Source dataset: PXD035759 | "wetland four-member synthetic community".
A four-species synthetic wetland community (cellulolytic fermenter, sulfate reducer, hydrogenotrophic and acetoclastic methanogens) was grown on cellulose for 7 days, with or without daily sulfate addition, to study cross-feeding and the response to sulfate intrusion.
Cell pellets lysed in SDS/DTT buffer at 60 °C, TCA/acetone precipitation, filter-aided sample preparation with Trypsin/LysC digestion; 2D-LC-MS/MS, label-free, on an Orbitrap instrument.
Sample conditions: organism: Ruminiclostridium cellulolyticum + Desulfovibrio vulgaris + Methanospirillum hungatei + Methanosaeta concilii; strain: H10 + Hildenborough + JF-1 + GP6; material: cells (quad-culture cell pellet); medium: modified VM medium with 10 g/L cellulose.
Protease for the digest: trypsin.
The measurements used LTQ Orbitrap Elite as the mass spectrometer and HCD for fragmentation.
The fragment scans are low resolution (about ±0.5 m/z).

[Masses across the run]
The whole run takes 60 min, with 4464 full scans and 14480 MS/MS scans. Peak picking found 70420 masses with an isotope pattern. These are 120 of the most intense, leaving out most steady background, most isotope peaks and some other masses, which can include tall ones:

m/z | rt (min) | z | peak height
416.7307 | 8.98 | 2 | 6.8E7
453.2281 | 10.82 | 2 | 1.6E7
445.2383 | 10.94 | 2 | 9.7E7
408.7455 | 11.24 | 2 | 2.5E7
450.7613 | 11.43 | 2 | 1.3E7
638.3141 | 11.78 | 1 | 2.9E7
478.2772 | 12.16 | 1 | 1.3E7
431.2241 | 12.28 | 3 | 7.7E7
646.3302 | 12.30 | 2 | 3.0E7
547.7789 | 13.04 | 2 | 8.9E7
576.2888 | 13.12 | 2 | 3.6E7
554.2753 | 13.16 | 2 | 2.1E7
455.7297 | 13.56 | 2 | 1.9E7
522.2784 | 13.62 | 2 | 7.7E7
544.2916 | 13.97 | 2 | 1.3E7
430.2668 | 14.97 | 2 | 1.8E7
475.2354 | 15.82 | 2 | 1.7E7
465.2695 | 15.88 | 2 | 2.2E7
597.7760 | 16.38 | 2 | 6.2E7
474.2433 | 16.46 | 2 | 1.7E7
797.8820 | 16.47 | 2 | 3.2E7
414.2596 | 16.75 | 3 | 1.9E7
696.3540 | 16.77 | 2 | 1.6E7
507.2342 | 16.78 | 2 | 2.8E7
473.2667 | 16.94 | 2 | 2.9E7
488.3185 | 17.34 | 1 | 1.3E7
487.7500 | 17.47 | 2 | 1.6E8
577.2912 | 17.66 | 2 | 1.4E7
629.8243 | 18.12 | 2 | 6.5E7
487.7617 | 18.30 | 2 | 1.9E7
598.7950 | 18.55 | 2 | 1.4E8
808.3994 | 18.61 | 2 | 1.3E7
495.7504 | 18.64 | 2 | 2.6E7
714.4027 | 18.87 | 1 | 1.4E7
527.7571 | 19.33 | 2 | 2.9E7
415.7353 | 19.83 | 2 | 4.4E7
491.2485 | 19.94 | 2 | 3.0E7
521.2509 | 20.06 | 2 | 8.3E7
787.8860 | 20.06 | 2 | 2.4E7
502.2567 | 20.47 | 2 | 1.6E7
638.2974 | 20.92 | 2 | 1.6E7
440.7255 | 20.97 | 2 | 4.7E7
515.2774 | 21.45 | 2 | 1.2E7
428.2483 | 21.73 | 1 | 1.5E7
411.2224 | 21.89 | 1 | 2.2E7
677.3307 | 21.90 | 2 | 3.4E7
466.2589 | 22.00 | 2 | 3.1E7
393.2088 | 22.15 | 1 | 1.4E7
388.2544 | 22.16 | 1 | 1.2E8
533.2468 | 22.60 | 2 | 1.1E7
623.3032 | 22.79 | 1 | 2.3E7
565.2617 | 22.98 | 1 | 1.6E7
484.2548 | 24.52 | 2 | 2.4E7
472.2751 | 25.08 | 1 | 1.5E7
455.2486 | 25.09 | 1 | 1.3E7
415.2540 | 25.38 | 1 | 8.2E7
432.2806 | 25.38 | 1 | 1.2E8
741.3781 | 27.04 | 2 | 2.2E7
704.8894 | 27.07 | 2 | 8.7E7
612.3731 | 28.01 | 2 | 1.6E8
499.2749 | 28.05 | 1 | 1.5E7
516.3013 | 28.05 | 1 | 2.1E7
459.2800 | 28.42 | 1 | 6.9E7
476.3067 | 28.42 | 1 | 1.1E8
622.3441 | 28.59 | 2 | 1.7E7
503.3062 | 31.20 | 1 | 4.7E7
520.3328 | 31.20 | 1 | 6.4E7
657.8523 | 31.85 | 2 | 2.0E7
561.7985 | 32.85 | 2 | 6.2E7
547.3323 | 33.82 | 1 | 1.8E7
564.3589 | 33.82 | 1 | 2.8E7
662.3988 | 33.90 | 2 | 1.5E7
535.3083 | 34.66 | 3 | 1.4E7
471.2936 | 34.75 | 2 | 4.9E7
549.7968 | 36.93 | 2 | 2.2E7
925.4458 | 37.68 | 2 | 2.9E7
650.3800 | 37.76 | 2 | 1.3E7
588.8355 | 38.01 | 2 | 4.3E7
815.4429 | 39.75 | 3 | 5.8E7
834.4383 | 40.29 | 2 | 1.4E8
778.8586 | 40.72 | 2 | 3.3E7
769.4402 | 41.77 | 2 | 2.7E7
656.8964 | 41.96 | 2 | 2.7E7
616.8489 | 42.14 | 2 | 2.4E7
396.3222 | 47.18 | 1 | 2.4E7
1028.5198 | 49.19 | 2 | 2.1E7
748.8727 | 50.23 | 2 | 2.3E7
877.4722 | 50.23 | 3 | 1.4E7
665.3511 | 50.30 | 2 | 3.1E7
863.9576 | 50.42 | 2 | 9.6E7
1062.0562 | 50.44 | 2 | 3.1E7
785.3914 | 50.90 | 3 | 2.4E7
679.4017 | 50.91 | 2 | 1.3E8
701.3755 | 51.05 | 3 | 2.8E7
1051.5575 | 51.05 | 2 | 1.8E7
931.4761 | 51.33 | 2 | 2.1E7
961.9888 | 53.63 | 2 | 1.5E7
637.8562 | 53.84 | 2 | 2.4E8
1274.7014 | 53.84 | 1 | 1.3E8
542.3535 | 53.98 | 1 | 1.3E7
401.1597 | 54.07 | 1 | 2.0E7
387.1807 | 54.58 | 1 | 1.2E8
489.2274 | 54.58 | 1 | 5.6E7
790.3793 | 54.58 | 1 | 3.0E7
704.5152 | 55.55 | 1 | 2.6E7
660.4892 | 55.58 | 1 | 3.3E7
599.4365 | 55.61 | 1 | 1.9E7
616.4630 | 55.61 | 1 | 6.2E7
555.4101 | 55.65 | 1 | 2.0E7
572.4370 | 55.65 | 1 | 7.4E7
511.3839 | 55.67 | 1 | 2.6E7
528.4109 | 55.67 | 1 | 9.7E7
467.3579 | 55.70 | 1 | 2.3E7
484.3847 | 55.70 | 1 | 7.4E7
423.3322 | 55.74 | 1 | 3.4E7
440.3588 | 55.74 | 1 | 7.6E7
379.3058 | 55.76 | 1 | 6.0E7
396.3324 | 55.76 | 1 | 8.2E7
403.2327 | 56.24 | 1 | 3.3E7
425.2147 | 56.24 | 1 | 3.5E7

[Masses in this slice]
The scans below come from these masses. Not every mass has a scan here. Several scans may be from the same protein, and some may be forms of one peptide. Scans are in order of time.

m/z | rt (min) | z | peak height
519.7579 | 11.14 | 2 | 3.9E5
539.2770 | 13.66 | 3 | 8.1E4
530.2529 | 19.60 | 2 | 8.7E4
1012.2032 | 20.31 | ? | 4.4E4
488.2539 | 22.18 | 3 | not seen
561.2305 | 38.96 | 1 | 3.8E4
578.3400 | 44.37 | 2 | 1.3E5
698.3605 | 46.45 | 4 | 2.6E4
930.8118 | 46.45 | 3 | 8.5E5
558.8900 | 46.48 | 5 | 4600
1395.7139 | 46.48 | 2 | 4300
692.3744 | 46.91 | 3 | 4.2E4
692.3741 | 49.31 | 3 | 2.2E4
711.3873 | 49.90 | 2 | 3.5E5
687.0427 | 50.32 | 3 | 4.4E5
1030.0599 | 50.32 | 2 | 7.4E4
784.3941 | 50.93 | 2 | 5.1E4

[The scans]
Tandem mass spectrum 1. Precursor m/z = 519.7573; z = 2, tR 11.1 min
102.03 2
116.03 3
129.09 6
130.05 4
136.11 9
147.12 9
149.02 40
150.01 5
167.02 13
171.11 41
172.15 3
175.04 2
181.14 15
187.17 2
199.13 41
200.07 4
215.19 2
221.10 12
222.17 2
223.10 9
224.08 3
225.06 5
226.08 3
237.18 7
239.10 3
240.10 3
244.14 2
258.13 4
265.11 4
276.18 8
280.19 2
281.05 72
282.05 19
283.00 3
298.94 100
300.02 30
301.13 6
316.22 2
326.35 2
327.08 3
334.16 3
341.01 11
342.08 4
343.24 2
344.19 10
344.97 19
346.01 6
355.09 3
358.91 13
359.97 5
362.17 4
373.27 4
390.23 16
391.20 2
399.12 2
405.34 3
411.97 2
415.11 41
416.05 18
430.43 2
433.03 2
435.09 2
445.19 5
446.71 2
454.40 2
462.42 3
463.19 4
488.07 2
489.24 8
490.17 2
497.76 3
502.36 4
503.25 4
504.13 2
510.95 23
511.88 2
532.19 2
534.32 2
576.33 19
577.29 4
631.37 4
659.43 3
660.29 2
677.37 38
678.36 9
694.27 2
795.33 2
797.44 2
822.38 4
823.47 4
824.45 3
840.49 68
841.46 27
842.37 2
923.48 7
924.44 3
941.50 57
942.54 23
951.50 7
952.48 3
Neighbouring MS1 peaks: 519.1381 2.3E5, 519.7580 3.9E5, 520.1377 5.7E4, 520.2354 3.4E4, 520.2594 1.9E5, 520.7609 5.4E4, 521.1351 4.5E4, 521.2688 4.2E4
Interpreted peaks: 147.12 y1 +K, 276.18 y2 +E, 390.23 y3 +N, 489.24 y4 +V, 576.33 y5 +S, 677.37 y6 +T, 840.49 y7 +Y, 941.50 y8 +T, 199.13 b2 +PT, 362.17 b3 +Y, 463.19 b4 +T, 129.09 y1-H2O, 258.13 y2-H2O, 659.43 y6-H2O, 822.38 y7-H2O, 923.48 y8-H2O, 181.14 b2-H2O, 344.19 b3-H2O, 445.19 b4-H2O, 532.19 b5-H2O, 631.37 b6-H2O, 171.11 a2, 334.16 a3, 510.95 precursor-H2O^2, 136.11 immonium Y, 391.20 y3 iso1, 490.17 y4 iso1, 577.29 y5 iso1, 678.36 y6 iso1, 841.46 y7 iso1, 942.54 y8 iso1
Plausible peptides: {"PTYTSVNEK": "99%"}
From: M18 family aminopeptidase (Ccel_1926, B8I3D1)

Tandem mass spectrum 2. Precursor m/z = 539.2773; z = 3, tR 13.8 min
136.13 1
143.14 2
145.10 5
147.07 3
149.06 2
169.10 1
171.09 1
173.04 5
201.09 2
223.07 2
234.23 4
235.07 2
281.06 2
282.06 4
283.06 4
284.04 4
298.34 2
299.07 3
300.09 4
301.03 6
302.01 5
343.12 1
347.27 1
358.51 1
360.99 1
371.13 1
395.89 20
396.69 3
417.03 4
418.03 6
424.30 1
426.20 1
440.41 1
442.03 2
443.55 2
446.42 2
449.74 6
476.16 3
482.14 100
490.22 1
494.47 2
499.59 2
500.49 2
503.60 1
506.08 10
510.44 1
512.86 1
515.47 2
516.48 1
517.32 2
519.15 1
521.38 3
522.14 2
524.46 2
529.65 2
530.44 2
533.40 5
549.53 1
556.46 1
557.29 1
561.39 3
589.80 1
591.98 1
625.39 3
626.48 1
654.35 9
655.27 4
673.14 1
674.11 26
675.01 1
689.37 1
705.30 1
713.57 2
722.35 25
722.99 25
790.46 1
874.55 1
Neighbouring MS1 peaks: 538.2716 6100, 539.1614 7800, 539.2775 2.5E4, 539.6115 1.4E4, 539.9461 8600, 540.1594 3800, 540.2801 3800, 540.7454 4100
Interpreted peaks: 147.07 y1 +K, 234.23 y2 +S, 561.39 y5 +DVI, 395.89 y7^2 +TK, 625.39 y12^2, 674.11 y13^2 +P, 722.35 y14^2 +P, 173.04 b2 +AT, 654.35 b7, 145.10 a2, 482.14 y9^2 or y14^3, 655.27 b7 iso1
Plausible peptides: {"ATPPAESGDTKDVISK": "99%"}
From: Uncharacterized protein (MCON_1087, F4BZK4, Methanothrix soehngenii)

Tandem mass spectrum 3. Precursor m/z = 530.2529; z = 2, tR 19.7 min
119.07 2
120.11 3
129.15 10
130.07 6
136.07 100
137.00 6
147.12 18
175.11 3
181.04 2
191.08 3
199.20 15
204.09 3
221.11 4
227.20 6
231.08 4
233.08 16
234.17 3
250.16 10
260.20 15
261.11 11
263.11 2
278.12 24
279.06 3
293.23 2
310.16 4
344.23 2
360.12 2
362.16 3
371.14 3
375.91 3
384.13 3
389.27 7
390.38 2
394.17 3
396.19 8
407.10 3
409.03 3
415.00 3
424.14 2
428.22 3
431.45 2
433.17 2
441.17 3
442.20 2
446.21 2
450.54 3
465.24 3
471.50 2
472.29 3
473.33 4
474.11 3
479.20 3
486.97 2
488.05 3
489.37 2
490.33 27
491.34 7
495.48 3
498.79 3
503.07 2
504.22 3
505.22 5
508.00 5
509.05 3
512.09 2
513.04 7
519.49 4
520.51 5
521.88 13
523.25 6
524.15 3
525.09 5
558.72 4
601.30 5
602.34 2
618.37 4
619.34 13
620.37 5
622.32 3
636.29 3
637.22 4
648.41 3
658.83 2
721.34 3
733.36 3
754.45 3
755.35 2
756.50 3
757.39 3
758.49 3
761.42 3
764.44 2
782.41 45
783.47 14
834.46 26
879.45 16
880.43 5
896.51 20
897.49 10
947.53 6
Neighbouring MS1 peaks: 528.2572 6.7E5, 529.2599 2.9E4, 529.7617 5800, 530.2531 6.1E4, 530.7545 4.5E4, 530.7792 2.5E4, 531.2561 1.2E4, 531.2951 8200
Interpreted peaks: 147.12 y1 +K, 260.20 y2 +I, 389.27 y3 +E, 490.33 y4 +T, 619.34 y5 +E, 782.41 y6 +Y, 896.51 y7 +N, 278.12 b2 +YN, 441.17 b3 +Y, 129.15 y1-H2O, 472.29 y4-H2O, 601.30 y5-H2O, 764.44 y6-H2O, 879.45 y7-NH3, 424.14 b3-NH3, 250.16 a2, 390.38 y3 iso1, 491.34 y4 iso1, 620.37 y5 iso1, 783.47 y6 iso1, 880.43 y7-NH3 iso1, 897.49 y7 iso1
Plausible peptides: {"YNYETEIK": "99%"}
From: Uncharacterized protein (MCON_1087, F4BZK4, Methanothrix soehngenii)

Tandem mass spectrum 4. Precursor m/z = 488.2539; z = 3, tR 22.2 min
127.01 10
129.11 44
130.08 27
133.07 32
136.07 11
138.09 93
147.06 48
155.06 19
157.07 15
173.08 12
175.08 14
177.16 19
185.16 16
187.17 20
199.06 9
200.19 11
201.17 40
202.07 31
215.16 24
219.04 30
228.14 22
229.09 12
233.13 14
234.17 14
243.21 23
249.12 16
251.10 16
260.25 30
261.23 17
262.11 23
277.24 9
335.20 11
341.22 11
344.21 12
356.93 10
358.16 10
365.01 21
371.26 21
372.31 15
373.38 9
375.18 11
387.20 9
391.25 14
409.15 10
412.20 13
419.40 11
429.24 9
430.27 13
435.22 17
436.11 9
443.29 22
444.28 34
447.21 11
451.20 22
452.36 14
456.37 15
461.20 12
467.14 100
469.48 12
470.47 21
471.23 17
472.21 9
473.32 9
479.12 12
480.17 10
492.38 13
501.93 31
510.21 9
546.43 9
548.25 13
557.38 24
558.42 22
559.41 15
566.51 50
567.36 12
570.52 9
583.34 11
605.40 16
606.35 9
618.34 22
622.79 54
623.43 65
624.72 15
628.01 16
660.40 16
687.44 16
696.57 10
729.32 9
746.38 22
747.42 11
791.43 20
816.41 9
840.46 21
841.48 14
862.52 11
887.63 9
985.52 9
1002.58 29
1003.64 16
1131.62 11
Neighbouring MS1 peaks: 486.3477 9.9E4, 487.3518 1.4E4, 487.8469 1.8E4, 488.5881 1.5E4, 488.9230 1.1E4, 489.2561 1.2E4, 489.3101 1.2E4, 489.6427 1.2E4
Interpreted peaks: 147.06 y1 +K, 260.25 y2 +L, 430.27 y4 +GI, 558.42 y5 +K, 687.44 y6 +E, 344.21 y6^2, 816.41 y7 +E, 887.63 y8 +A, 444.28 y8^2, 1002.58 y9 +D, 501.93 y9^2, 1131.62 y10 +E, 566.51 y10^2, 622.79 y11^2 +I, 696.57 y12^2 +M(ox), 219.04 b2 +AM(ox), 461.20 b4 +IE, 129.11 y1-H2O, 243.21 y2-NH3, 201.17 b2-H2O, 1003.64 y9 iso1
Plausible peptides: {"AM(ox)IEDAEEKGILK": "99%"}
From: Cysteine synthase (Ccel_3186, B8I0F0)

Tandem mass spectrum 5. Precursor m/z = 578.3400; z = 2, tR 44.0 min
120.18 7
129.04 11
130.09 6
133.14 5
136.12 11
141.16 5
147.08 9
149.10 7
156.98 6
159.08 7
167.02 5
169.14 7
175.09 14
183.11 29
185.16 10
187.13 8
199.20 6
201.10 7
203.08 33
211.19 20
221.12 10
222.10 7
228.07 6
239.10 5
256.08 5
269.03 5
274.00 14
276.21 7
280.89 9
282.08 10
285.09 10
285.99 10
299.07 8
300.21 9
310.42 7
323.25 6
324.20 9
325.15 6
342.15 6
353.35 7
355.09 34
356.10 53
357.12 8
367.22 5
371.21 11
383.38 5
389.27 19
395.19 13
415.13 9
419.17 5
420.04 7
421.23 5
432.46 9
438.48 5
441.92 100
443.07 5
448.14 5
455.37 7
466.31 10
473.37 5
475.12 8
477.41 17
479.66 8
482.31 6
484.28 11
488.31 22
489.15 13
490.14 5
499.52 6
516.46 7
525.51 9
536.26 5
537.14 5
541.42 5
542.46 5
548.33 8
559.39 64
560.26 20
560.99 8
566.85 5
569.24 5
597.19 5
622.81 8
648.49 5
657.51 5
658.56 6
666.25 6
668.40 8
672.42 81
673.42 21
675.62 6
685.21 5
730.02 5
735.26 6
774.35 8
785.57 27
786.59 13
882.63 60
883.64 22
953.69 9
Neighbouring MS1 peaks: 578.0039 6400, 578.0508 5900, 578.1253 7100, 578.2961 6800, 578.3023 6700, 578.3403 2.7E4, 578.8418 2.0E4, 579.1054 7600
Interpreted peaks: 276.21 y2 +TR, 389.27 y3 +I, 488.31 y4 +V, 559.39 y5 +A, 672.42 y6 +L, 785.57 y7 +L, 882.63 y8 +P, 441.92 y8^2, 953.69 y9 +A, 477.41 y9^2, 203.08 b2 +SD, 274.00 b3 +A, 371.21 b4 +P, 484.28 b5 +L, 668.40 b7 +LA, 541.42 y5-H2O, 185.16 b2-H2O, 256.08 b3-H2O, 466.31 b5-H2O, 175.09 y1 or a2, 560.26 y5 iso1, 673.42 y6 iso1, 786.59 y7 iso1, 883.64 y8 iso1
Plausible peptides: {"SDAPLLAVITR": "99%"}
From: Glycogen synthase (glgA, B8I393)

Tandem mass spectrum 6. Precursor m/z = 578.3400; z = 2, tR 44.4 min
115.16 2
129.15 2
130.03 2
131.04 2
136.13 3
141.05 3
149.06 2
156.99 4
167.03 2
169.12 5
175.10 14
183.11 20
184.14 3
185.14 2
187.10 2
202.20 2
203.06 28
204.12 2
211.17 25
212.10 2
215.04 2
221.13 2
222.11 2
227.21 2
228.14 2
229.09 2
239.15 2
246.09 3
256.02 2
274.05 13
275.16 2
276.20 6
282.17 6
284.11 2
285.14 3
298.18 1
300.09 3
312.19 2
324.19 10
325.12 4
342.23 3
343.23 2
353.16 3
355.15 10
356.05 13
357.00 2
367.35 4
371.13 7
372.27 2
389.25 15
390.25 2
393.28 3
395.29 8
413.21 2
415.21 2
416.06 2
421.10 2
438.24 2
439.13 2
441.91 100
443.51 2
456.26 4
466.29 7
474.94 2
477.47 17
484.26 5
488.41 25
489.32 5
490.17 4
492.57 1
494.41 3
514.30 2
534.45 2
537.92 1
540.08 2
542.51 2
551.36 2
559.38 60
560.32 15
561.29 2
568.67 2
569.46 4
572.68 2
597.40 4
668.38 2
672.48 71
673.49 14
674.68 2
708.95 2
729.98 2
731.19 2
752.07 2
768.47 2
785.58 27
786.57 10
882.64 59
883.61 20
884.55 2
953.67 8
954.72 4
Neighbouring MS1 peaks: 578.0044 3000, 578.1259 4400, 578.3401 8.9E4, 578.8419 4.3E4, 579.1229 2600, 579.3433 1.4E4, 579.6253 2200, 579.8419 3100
Same precursor as scan 5 and at about the same time. Recurring here: that scan's y4, y5, y6, y7, y8, y8^2, y9 and y9^2.
Interpreted peaks: 276.20 y2 +TR, 389.25 y3 +I, 488.41 y4 +V, 559.38 y5 +A, 672.48 y6 +L, 785.58 y7 +L, 393.28 y7^2, 882.64 y8 +P, 441.91 y8^2, 953.67 y9 +A, 477.47 y9^2, 203.06 b2 +SD, 274.05 b3 +A, 371.13 b4 +P, 484.26 b5 +L, 597.40 b6 +L, 353.16 b4-H2O, 466.29 b5-H2O, 246.09 a3, 456.26 a5, 175.10 y1 or a2, 390.25 y3 iso1, 489.32 y4 iso1, 560.32 y5 iso1, 673.49 y6 iso1, 786.57 y7 iso1, 883.61 y8 iso1, 954.72 y9 iso1
Plausible peptides: {"SDAPLLAVITR": "99%"}
From: Glycogen synthase (glgA, B8I393)

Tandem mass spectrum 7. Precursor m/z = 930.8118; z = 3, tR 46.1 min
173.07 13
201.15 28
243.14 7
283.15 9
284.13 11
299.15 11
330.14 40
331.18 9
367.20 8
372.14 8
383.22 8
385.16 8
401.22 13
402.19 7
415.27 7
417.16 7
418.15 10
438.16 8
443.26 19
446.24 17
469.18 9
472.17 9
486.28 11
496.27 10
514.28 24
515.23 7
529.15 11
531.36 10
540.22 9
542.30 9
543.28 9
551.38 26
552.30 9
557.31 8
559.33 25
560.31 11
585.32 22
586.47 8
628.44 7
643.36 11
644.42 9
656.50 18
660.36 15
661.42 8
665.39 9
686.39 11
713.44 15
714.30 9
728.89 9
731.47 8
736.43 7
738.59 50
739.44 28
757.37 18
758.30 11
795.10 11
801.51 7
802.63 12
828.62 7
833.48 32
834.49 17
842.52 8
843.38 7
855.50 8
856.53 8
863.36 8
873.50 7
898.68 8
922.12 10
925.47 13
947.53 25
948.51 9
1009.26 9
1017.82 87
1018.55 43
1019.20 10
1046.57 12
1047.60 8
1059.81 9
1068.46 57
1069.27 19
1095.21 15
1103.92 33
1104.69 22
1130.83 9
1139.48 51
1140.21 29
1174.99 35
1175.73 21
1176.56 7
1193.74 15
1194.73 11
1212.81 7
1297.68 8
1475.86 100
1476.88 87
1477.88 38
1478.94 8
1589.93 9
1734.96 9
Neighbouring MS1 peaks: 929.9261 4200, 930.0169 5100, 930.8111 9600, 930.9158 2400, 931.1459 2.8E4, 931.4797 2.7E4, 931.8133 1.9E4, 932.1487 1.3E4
Interpreted peaks: 284.13 y2 +HK, 383.22 y3 +V, 551.38 y5 +PA, 665.39 y6 +N, 736.43 y7 +A, 833.48 y8 +P, 417.16 y8^2, 947.53 y9 +N, 1046.57 y10 +V, 1193.74 y11 +F, 1475.86 y14 +PGQ, 738.59 y14^2, 795.10 y15^2 +I, 1017.82 y19^2, 1068.46 y20^2 +T, 1103.92 y21^2 +A, 1139.48 y22^2 +A, 1174.99 y23^2 +A, 201.15 b2 +AE, 330.14 b3 +E, 443.26 b4 +L, 514.28 b5 +A, 585.32 b6 +A, 656.50 b7 +A, 757.37 b8 +T, 1175.73 y11-H2O, 496.27 b5-H2O, 1297.68 b13-H2O, 1019.20 b20-H2O^2, 173.07 a2, 415.27 a4, 486.28 a5, 557.31 a6, 628.44 a7, 515.23 b5 iso1, 552.30 y5 iso1, 586.47 b6 iso1, 834.49 y8 iso1, 948.51 y9 iso1, 1047.60 y10 iso1, 1176.56 y11-H2O iso1, 1194.73 y11 iso1, 1476.88 y14 iso1
Plausible peptides: {"AEELAAATPNSFIPGQFVNPANPAVHK": "99%"}
From: Cysteine synthase (Ccel_3186, B8I0F0)

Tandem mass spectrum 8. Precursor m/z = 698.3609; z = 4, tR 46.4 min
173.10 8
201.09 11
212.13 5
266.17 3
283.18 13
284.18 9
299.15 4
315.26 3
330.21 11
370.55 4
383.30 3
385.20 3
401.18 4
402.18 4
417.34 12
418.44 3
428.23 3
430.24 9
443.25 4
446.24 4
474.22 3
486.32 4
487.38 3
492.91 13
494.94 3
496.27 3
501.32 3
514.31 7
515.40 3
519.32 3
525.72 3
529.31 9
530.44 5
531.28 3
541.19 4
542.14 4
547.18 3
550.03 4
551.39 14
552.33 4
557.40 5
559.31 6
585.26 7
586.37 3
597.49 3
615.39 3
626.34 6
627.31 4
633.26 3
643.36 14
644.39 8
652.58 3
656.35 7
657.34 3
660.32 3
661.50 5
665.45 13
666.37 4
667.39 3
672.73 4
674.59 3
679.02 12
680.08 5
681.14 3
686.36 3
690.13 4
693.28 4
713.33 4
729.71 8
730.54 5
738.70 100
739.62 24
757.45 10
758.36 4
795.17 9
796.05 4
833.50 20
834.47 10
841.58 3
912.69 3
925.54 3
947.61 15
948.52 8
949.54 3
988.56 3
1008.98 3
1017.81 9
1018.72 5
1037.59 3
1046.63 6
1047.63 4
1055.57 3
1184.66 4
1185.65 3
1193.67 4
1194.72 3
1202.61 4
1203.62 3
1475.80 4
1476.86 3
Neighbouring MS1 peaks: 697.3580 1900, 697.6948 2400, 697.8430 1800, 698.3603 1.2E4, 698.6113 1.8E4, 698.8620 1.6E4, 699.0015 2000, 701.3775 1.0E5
The same neutral mass as scan 7, in a different charge state and at about the same time. Recurring here: scan 7's y8^2, y9, y10, y11, y14, y14^2, y15^2 and y19^2.
Interpreted peaks: 284.18 y2 +HK, 383.30 y3 +V, 551.39 y5 +PA, 665.45 y6 +N, 833.50 y8 +PA, 417.34 y8^2, 947.61 y9 +N, 1046.63 y10 +V, 1193.67 y11 +F, 1475.80 y14 +PGQ, 738.70 y14^2, 492.91 y14^3, 795.17 y15^2 +I, 1017.81 y19^2, 679.02 y19^3, 201.09 b2 +AE, 330.21 b3 +E, 443.25 b4 +L, 514.31 b5 +A, 585.26 b6 +A, 656.35 b7 +A, 757.45 b8 +T, 1055.57 b11 +PNS, 1202.61 b12 +F, 266.17 y2-H2O, 496.27 b5-H2O, 1037.59 b11-H2O, 1184.66 b12-H2O, 173.10 a2, 515.40 b5 iso1, 552.33 y5 iso1, 586.37 b6 iso1, 657.34 b7 iso1, 666.37 y6 iso1, 758.36 b8 iso1, 834.47 y8 iso1, 948.52 y9 iso1, 1047.63 y10 iso1, 1194.72 y11 iso1, 1203.62 b12 iso1, 1476.86 y14 iso1
Plausible peptides: {"AEELAAATPNSFIPGQFVNPANPAVHK": "99%"}
From: Cysteine synthase (Ccel_3186, B8I0F0)

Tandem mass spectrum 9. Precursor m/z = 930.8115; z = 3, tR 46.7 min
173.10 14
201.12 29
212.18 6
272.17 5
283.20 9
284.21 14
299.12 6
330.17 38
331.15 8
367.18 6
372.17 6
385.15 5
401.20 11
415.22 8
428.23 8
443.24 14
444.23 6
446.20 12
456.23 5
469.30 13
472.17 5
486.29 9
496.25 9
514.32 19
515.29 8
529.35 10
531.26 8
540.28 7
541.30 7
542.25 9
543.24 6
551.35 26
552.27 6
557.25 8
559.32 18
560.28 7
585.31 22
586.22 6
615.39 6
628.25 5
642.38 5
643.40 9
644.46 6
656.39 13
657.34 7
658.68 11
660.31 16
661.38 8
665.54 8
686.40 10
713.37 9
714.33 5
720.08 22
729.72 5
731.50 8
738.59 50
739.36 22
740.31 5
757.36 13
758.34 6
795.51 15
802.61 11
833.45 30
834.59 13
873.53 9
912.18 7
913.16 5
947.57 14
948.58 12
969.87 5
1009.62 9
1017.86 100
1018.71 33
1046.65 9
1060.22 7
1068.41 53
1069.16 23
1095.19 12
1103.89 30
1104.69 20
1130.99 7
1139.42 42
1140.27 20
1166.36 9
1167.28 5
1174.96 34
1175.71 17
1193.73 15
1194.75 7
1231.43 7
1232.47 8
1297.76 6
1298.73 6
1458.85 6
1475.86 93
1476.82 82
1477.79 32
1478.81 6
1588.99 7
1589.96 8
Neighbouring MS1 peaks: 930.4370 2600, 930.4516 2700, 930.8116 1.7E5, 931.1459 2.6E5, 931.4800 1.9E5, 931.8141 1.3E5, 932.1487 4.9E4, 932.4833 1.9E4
Same precursor as scan 7. Recurring here: scan 7's y11, y14, y14^2, y19^2, y20^2, y21^2, y22^2 and y23^2.
Interpreted peaks: 284.21 y2 +HK, 551.35 y5 +PAV, 665.54 y6 +N, 833.45 y8 +PA, 947.57 y9 +N, 1046.65 y10 +V, 1193.73 y11 +F, 1475.86 y14 +PGQ, 738.59 y14^2, 1588.99 y15 +I, 912.18 y17^2 +SF, 1017.86 y19^2 +PN, 1068.41 y20^2 +T, 1103.89 y21^2 +A, 1139.42 y22^2 +A, 1174.96 y23^2 +A, 1231.43 y24^2 +L, 201.12 b2 +AE, 330.17 b3 +E, 443.24 b4 +L, 514.32 b5 +A, 585.31 b6 +A, 656.39 b7 +A, 757.36 b8 +T, 658.68 b13^2, 1175.71 y11-H2O, 496.25 b5-H2O, 1297.76 b13-H2O, 173.10 a2, 415.22 a4, 486.29 a5, 515.29 b5 iso1, 552.27 y5 iso1, 586.22 b6 iso1, 657.34 b7 iso1, 758.34 b8 iso1, 834.59 y8 iso1, 1194.75 y11 iso1, 1298.73 b13-H2O iso1, 1476.82 y14 iso1, 1589.96 y15 iso1
Plausible peptides: {"AEELAAATPNSFIPGQFVNPANPAVHK": "99%"}
From: Cysteine synthase (Ccel_3186, B8I0F0)

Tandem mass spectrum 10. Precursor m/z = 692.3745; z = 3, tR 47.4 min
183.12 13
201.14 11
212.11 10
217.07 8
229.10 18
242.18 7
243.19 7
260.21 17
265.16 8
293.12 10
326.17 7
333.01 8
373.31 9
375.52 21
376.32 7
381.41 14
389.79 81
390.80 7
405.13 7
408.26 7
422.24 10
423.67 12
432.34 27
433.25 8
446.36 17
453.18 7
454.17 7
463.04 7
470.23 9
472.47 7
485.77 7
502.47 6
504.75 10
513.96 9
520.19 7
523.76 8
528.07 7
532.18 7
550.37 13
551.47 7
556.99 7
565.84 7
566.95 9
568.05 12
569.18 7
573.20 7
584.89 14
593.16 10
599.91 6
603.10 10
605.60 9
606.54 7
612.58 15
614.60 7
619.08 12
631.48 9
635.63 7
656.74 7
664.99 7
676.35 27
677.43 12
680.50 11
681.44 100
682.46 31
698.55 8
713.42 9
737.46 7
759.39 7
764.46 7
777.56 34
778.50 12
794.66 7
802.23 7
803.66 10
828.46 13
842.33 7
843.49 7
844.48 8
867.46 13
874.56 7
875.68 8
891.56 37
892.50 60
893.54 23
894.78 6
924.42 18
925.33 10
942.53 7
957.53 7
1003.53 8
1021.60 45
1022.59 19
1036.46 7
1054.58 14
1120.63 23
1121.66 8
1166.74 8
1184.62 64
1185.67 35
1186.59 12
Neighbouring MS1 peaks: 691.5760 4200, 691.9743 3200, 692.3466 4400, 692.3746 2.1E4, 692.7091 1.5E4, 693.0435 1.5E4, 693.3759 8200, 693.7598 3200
Interpreted peaks: 260.21 y2 +LK, 373.31 y3 +L, 472.47 y4 +V, 676.35 y6 +GM(ox), 777.56 y7 +T, 892.50 y8 +D, 1021.60 y9 +E, 1184.62 y10 +Y, 593.16 y10^2, 803.66 y14^2, 867.46 y15^2 +K, 229.10 b2 +LD, 470.23 b4 +LK, 681.44 b6 +PN, 389.79 b7^2 +P, 891.56 b8 +L, 446.36 b8^2, 1054.58 b9 +Y, 528.07 b9^2, 242.18 y2-H2O, 1003.53 y9-H2O, 550.37 b5-NH3, 201.14 a2, 677.43 y6 iso1, 682.46 b6 iso1, 893.54 y8 iso1, 1022.59 y9 iso1, 1185.67 y10 iso1
Plausible peptides: {"LDLKPNPLYEDTGM(ox)VLLK": "99%"}
From: M18 family aminopeptidase (Ccel_1926, B8I3D1)

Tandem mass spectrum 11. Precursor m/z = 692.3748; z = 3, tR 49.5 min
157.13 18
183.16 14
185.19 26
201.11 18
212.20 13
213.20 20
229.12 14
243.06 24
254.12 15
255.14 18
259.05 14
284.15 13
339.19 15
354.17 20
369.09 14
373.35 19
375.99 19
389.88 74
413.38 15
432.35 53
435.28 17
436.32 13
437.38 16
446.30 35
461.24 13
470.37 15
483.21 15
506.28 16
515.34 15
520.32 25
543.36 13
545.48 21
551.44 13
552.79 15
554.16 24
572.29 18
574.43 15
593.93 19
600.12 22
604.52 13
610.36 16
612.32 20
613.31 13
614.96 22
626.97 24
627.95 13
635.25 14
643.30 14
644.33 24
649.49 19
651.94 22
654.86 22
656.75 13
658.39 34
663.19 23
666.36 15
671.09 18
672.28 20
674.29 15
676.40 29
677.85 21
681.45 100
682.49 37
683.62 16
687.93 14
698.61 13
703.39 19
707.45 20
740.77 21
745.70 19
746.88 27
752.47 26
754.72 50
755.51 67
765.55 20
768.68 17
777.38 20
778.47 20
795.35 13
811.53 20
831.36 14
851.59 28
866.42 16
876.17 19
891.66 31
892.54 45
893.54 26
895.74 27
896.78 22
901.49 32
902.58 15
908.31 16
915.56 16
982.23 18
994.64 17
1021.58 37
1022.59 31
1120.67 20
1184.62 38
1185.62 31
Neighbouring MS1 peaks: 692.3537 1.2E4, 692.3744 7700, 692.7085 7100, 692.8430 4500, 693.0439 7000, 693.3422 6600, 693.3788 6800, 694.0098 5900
The same precursor as scan 10, but 2 min later. Shared peaks include that scan's b7^2, b8, b8^2, y3, y6, y8, y9 and y10.
Interpreted peaks: 373.35 y3 +LLK, 676.40 y6 +GM(ox)V, 892.54 y8 +DT, 1021.58 y9 +E, 1184.62 y10 +Y, 649.49 y11^2 +L, 754.72 y13^2 +NP, 229.12 b2 +LD, 470.37 b4 +LK, 681.45 b6 +PN, 389.88 b7^2 +P, 891.66 b8 +L, 446.30 b8^2, 658.39 y6-H2O, 682.49 b6 iso1, 893.54 y8 iso1, 1185.62 y10 iso1
Plausible peptides: {"LDLKPNPLYEDTGM(ox)VLLK": "99%"}
From: M18 family aminopeptidase (Ccel_1926, B8I3D1)

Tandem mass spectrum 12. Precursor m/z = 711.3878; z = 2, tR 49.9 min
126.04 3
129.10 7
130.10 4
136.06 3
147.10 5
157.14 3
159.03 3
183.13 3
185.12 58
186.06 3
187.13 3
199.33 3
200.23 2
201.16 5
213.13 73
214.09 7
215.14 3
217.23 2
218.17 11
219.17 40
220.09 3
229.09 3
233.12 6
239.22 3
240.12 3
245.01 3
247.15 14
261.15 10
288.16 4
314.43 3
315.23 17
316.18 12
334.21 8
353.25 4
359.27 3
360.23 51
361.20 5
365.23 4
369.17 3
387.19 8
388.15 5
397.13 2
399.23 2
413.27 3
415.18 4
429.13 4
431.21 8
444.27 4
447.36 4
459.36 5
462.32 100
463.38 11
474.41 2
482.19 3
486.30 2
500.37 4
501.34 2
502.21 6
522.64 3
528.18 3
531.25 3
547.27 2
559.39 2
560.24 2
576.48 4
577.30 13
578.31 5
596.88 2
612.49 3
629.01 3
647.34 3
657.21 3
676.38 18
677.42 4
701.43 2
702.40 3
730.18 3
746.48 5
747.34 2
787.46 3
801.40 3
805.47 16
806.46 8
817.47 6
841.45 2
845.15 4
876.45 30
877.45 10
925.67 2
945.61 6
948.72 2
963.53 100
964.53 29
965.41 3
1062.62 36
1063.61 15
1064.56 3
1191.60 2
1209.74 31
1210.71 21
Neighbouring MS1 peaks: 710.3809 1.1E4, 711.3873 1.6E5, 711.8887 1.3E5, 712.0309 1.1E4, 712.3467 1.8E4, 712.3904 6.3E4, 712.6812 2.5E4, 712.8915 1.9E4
Interpreted peaks: 147.10 y1 +K, 218.17 y2 +A, 365.23 y3 +F, 462.32 y4 +P, 577.30 y5 +D, 676.38 y6 +V, 805.47 y7 +E, 876.45 y8 +A, 963.53 y9 +S, 1062.62 y10 +V, 1209.74 y11 +F, 213.13 b2 +VL, 360.23 b3 +F, 459.36 b4 +V, 746.48 b7 +SAE, 129.10 y1-H2O, 201.16 y2-NH3, 444.27 y4-H2O, 559.39 y5-H2O, 560.24 y5-NH3, 787.46 y7-H2O, 1191.60 y11-H2O, 185.12 a2, 431.21 a4, 817.47 a8, 361.20 b3 iso1, 463.38 y4 iso1, 578.31 y5 iso1, 677.42 y6 iso1, 747.34 b7 iso1, 806.46 y7 iso1, 877.45 y8 iso1, 964.53 y9 iso1, 1063.61 y10 iso1, 1210.71 y11 iso1
Plausible peptides: {"VLFVSAEVDPFAK": "99%"}
From: Glycogen synthase (glgA, B8I393)

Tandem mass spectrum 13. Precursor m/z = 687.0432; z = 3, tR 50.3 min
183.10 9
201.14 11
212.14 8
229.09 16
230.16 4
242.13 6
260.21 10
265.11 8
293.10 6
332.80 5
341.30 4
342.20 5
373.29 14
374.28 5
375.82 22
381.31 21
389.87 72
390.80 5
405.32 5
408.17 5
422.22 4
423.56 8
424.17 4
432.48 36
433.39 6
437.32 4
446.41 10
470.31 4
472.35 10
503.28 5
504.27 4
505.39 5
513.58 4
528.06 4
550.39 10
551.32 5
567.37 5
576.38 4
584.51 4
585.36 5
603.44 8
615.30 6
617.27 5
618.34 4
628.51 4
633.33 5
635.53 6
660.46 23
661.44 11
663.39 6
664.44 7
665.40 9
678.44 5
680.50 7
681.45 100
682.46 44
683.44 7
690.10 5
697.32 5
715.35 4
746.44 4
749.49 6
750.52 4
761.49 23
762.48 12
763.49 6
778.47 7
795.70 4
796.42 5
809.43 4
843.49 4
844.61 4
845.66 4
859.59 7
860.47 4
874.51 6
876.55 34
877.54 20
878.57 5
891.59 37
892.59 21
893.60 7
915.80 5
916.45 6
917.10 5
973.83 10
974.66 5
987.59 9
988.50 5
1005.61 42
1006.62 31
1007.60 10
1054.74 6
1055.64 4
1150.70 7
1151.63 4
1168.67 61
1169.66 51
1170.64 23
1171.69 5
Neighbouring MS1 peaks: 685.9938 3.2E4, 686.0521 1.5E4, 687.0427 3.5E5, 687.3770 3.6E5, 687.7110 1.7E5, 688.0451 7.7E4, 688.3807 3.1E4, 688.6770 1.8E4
Against scan 10, the neutral mass is about 15.99 Da lighter. Recurring here: scan 10's b6, b7^2, b8, b8^2, b9, y2, y3 and y4. Shifted by that mass: scan 10's y6 to 660.46, y7 to 761.49, y8 to 876.55, y9 to 1005.61, y10 to 1168.67.
Interpreted peaks: 260.21 y2 +LK, 373.29 y3 +L, 472.35 y4 +V, 603.44 y5 +M, 660.46 y6 +G, 761.49 y7 +T, 381.31 y7^2, 876.55 y8 +D, 1005.61 y9 +E, 503.28 y9^2, 1168.67 y10 +Y, 690.10 y12^2 +PL, 973.83 y17^2, 229.09 b2 +LD, 342.20 b3 +L, 470.31 b4 +K, 567.37 b5 +P, 681.45 b6 +N, 778.47 b7 +P, 389.87 b7^2, 891.59 b8 +L, 446.41 b8^2, 1054.74 b9 +Y, 987.59 y9-H2O, 212.14 b2-NH3, 550.39 b5-NH3, 663.39 b6-H2O, 664.44 b6-NH3, 874.51 b8-NH3, 201.14 a2, 551.32 b5-NH3 iso1, 661.44 y6 iso1, 682.46 b6 iso1, 762.48 y7 iso1, 877.54 y8 iso1, 892.59 b8 iso1, 988.50 y9-H2O iso1, 1006.62 y9 iso1, 1055.64 b9 iso1, 1169.66 y10 iso1
Plausible peptides: {"LDLKPNPLYEDTGMVLLK": "99%"}
From: M18 family aminopeptidase (Ccel_1926, B8I3D1)

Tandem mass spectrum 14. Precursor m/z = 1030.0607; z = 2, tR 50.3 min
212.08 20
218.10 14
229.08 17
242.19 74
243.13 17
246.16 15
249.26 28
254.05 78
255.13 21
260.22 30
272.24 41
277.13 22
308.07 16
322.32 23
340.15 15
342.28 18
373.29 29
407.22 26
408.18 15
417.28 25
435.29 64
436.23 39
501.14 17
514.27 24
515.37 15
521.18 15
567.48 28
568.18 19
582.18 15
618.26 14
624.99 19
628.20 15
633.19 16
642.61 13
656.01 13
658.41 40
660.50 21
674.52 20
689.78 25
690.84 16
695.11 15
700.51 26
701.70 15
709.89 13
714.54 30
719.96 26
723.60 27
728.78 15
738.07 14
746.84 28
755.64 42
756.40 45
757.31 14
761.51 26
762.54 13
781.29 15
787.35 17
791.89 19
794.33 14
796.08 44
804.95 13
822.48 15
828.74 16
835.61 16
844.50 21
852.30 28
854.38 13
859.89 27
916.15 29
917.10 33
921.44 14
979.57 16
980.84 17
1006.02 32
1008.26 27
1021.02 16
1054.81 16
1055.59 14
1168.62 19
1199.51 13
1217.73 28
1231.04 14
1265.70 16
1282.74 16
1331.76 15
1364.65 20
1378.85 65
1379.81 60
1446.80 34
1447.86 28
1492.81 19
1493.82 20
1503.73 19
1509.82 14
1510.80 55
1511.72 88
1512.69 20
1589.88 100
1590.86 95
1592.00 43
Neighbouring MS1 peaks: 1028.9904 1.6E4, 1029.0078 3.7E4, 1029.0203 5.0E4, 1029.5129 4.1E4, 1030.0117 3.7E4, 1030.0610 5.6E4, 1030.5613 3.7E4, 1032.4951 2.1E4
Same neutral mass as scan 13, at another charge and at about the same time. Shared peaks include scan 13's b2, b3, b5, y2, y3, y6 and y10.
Interpreted peaks: 260.22 y2 +LK, 373.29 y3 +L, 660.50 y6 +GMV, 1168.62 y10, 1378.85 y12 +PL, 1492.81 y13 +N, 1589.88 y14 +P, 916.15 y16^2 +LK, 229.08 b2 +LD, 342.28 b3 +L, 567.48 b5 +KP, 242.19 y2-H2O, 761.51 y7 or b7-NH3, 1021.02 precursor-H2O^2, 1379.81 y12 iso1, 1493.82 y13 iso1, 1590.86 y14 iso1
Plausible peptides: {"LDLKPNPLYEDTGMVLLK": "99%"}
From: M18 family aminopeptidase (Ccel_1926, B8I3D1)

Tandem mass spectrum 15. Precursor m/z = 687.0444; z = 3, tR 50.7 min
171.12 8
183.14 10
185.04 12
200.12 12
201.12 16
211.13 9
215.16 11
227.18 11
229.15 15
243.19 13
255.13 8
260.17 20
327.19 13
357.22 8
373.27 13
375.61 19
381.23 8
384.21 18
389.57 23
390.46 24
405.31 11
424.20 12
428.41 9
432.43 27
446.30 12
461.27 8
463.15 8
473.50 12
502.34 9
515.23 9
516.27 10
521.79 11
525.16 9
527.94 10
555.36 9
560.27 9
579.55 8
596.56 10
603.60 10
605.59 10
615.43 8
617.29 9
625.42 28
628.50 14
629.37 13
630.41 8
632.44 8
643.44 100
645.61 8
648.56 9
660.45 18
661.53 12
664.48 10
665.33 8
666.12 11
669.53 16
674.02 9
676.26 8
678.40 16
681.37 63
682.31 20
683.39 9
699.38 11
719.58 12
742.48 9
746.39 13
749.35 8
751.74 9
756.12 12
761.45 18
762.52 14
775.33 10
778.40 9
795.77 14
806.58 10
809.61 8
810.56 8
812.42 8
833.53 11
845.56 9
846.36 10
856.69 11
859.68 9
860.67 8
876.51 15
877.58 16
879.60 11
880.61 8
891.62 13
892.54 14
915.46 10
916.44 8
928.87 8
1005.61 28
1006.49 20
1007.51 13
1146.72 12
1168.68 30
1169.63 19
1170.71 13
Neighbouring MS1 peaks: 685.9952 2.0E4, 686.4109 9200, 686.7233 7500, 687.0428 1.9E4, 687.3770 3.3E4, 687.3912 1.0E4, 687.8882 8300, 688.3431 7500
Same precursor as scan 13 and at about the same time. Shared peaks include that scan's b8^2, y2, y3, y6, y7, y8, y9 and y10.
Interpreted peaks: 260.17 y2 +LK, 373.27 y3 +L, 660.45 y6 +GMV, 761.45 y7 +T, 876.51 y8 +D, 1005.61 y9 +E, 1168.68 y10 +Y, 859.68 y15^2, 229.15 b2 +LD, 778.40 b7, 446.30 b8^2 +L, 527.94 b9^2 +Y, 243.19 y2-NH3, 211.13 b2-H2O, 201.12 a2, 643.44 y6-NH3 or y17-H2O^3, 891.62 b8 or b16-H2O^2, 1006.49 y9 iso1, 1169.63 y10 iso1
Plausible peptides: {"LDLKPNPLYEDTGMVLLK": "99%"}
From: M18 family aminopeptidase (Ccel_1926, B8I3D1)

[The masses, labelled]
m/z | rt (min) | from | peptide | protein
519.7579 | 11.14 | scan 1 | PTYTSVNEK | M18 family aminopeptidase (B8I3D1)
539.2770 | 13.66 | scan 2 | ATPPAESGDTKDVISK | Uncharacterized protein (F4BZK4)
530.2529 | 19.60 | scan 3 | YNYETEIK | Uncharacterized protein (F4BZK4)
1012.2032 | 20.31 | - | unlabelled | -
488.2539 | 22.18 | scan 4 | AM(ox)IEDAEEKGILK | Cysteine synthase (B8I0F0)
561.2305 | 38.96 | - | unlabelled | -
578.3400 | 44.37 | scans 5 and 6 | SDAPLLAVITR | glgA
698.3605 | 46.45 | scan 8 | AEELAAATPNSFIPGQFVNPANPAVHK | Cysteine synthase (B8I0F0)
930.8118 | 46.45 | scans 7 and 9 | AEELAAATPNSFIPGQFVNPANPAVHK | Cysteine synthase (B8I0F0)
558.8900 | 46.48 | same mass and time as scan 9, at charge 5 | AEELAAATPNSFIPGQFVNPANPAVHK | Cysteine synthase (B8I0F0)
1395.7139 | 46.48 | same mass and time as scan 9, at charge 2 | AEELAAATPNSFIPGQFVNPANPAVHK | Cysteine synthase (B8I0F0)
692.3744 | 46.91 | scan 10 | LDLKPNPLYEDTGM(ox)VLLK | M18 family aminopeptidase (B8I3D1)
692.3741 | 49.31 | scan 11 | LDLKPNPLYEDTGM(ox)VLLK | M18 family aminopeptidase (B8I3D1)
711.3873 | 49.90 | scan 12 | VLFVSAEVDPFAK | glgA
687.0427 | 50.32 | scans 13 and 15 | LDLKPNPLYEDTGMVLLK | M18 family aminopeptidase (B8I3D1)
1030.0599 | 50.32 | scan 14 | LDLKPNPLYEDTGMVLLK | M18 family aminopeptidase (B8I3D1)
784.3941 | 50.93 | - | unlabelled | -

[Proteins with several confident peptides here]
- Scans 1, 10, 11, 13, 14 and 15: 2 peptides of M18 family aminopeptidase (Ccel_1926, B8I3D1). These scans cover residues 120-137 and 359-367 of its 476 residues.
- Scans 2 and 3: 2 peptides of Uncharacterized protein (MCON_1087, F4BZK4, Methanothrix soehngenii). These scans cover residues 60-67 and 227-242 of its 249 residues.
- Scans 4, 7, 8 and 9: 2 peptides of Cysteine synthase (Ccel_3186, B8I0F0). These scans cover residues 53-65 and 132-158 of its 310 residues.
- Scans 5, 6 and 12: 2 peptides of Glycogen synthase (glgA, B8I393). These scans cover residues 10-22 and 297-307 of its 490 residues.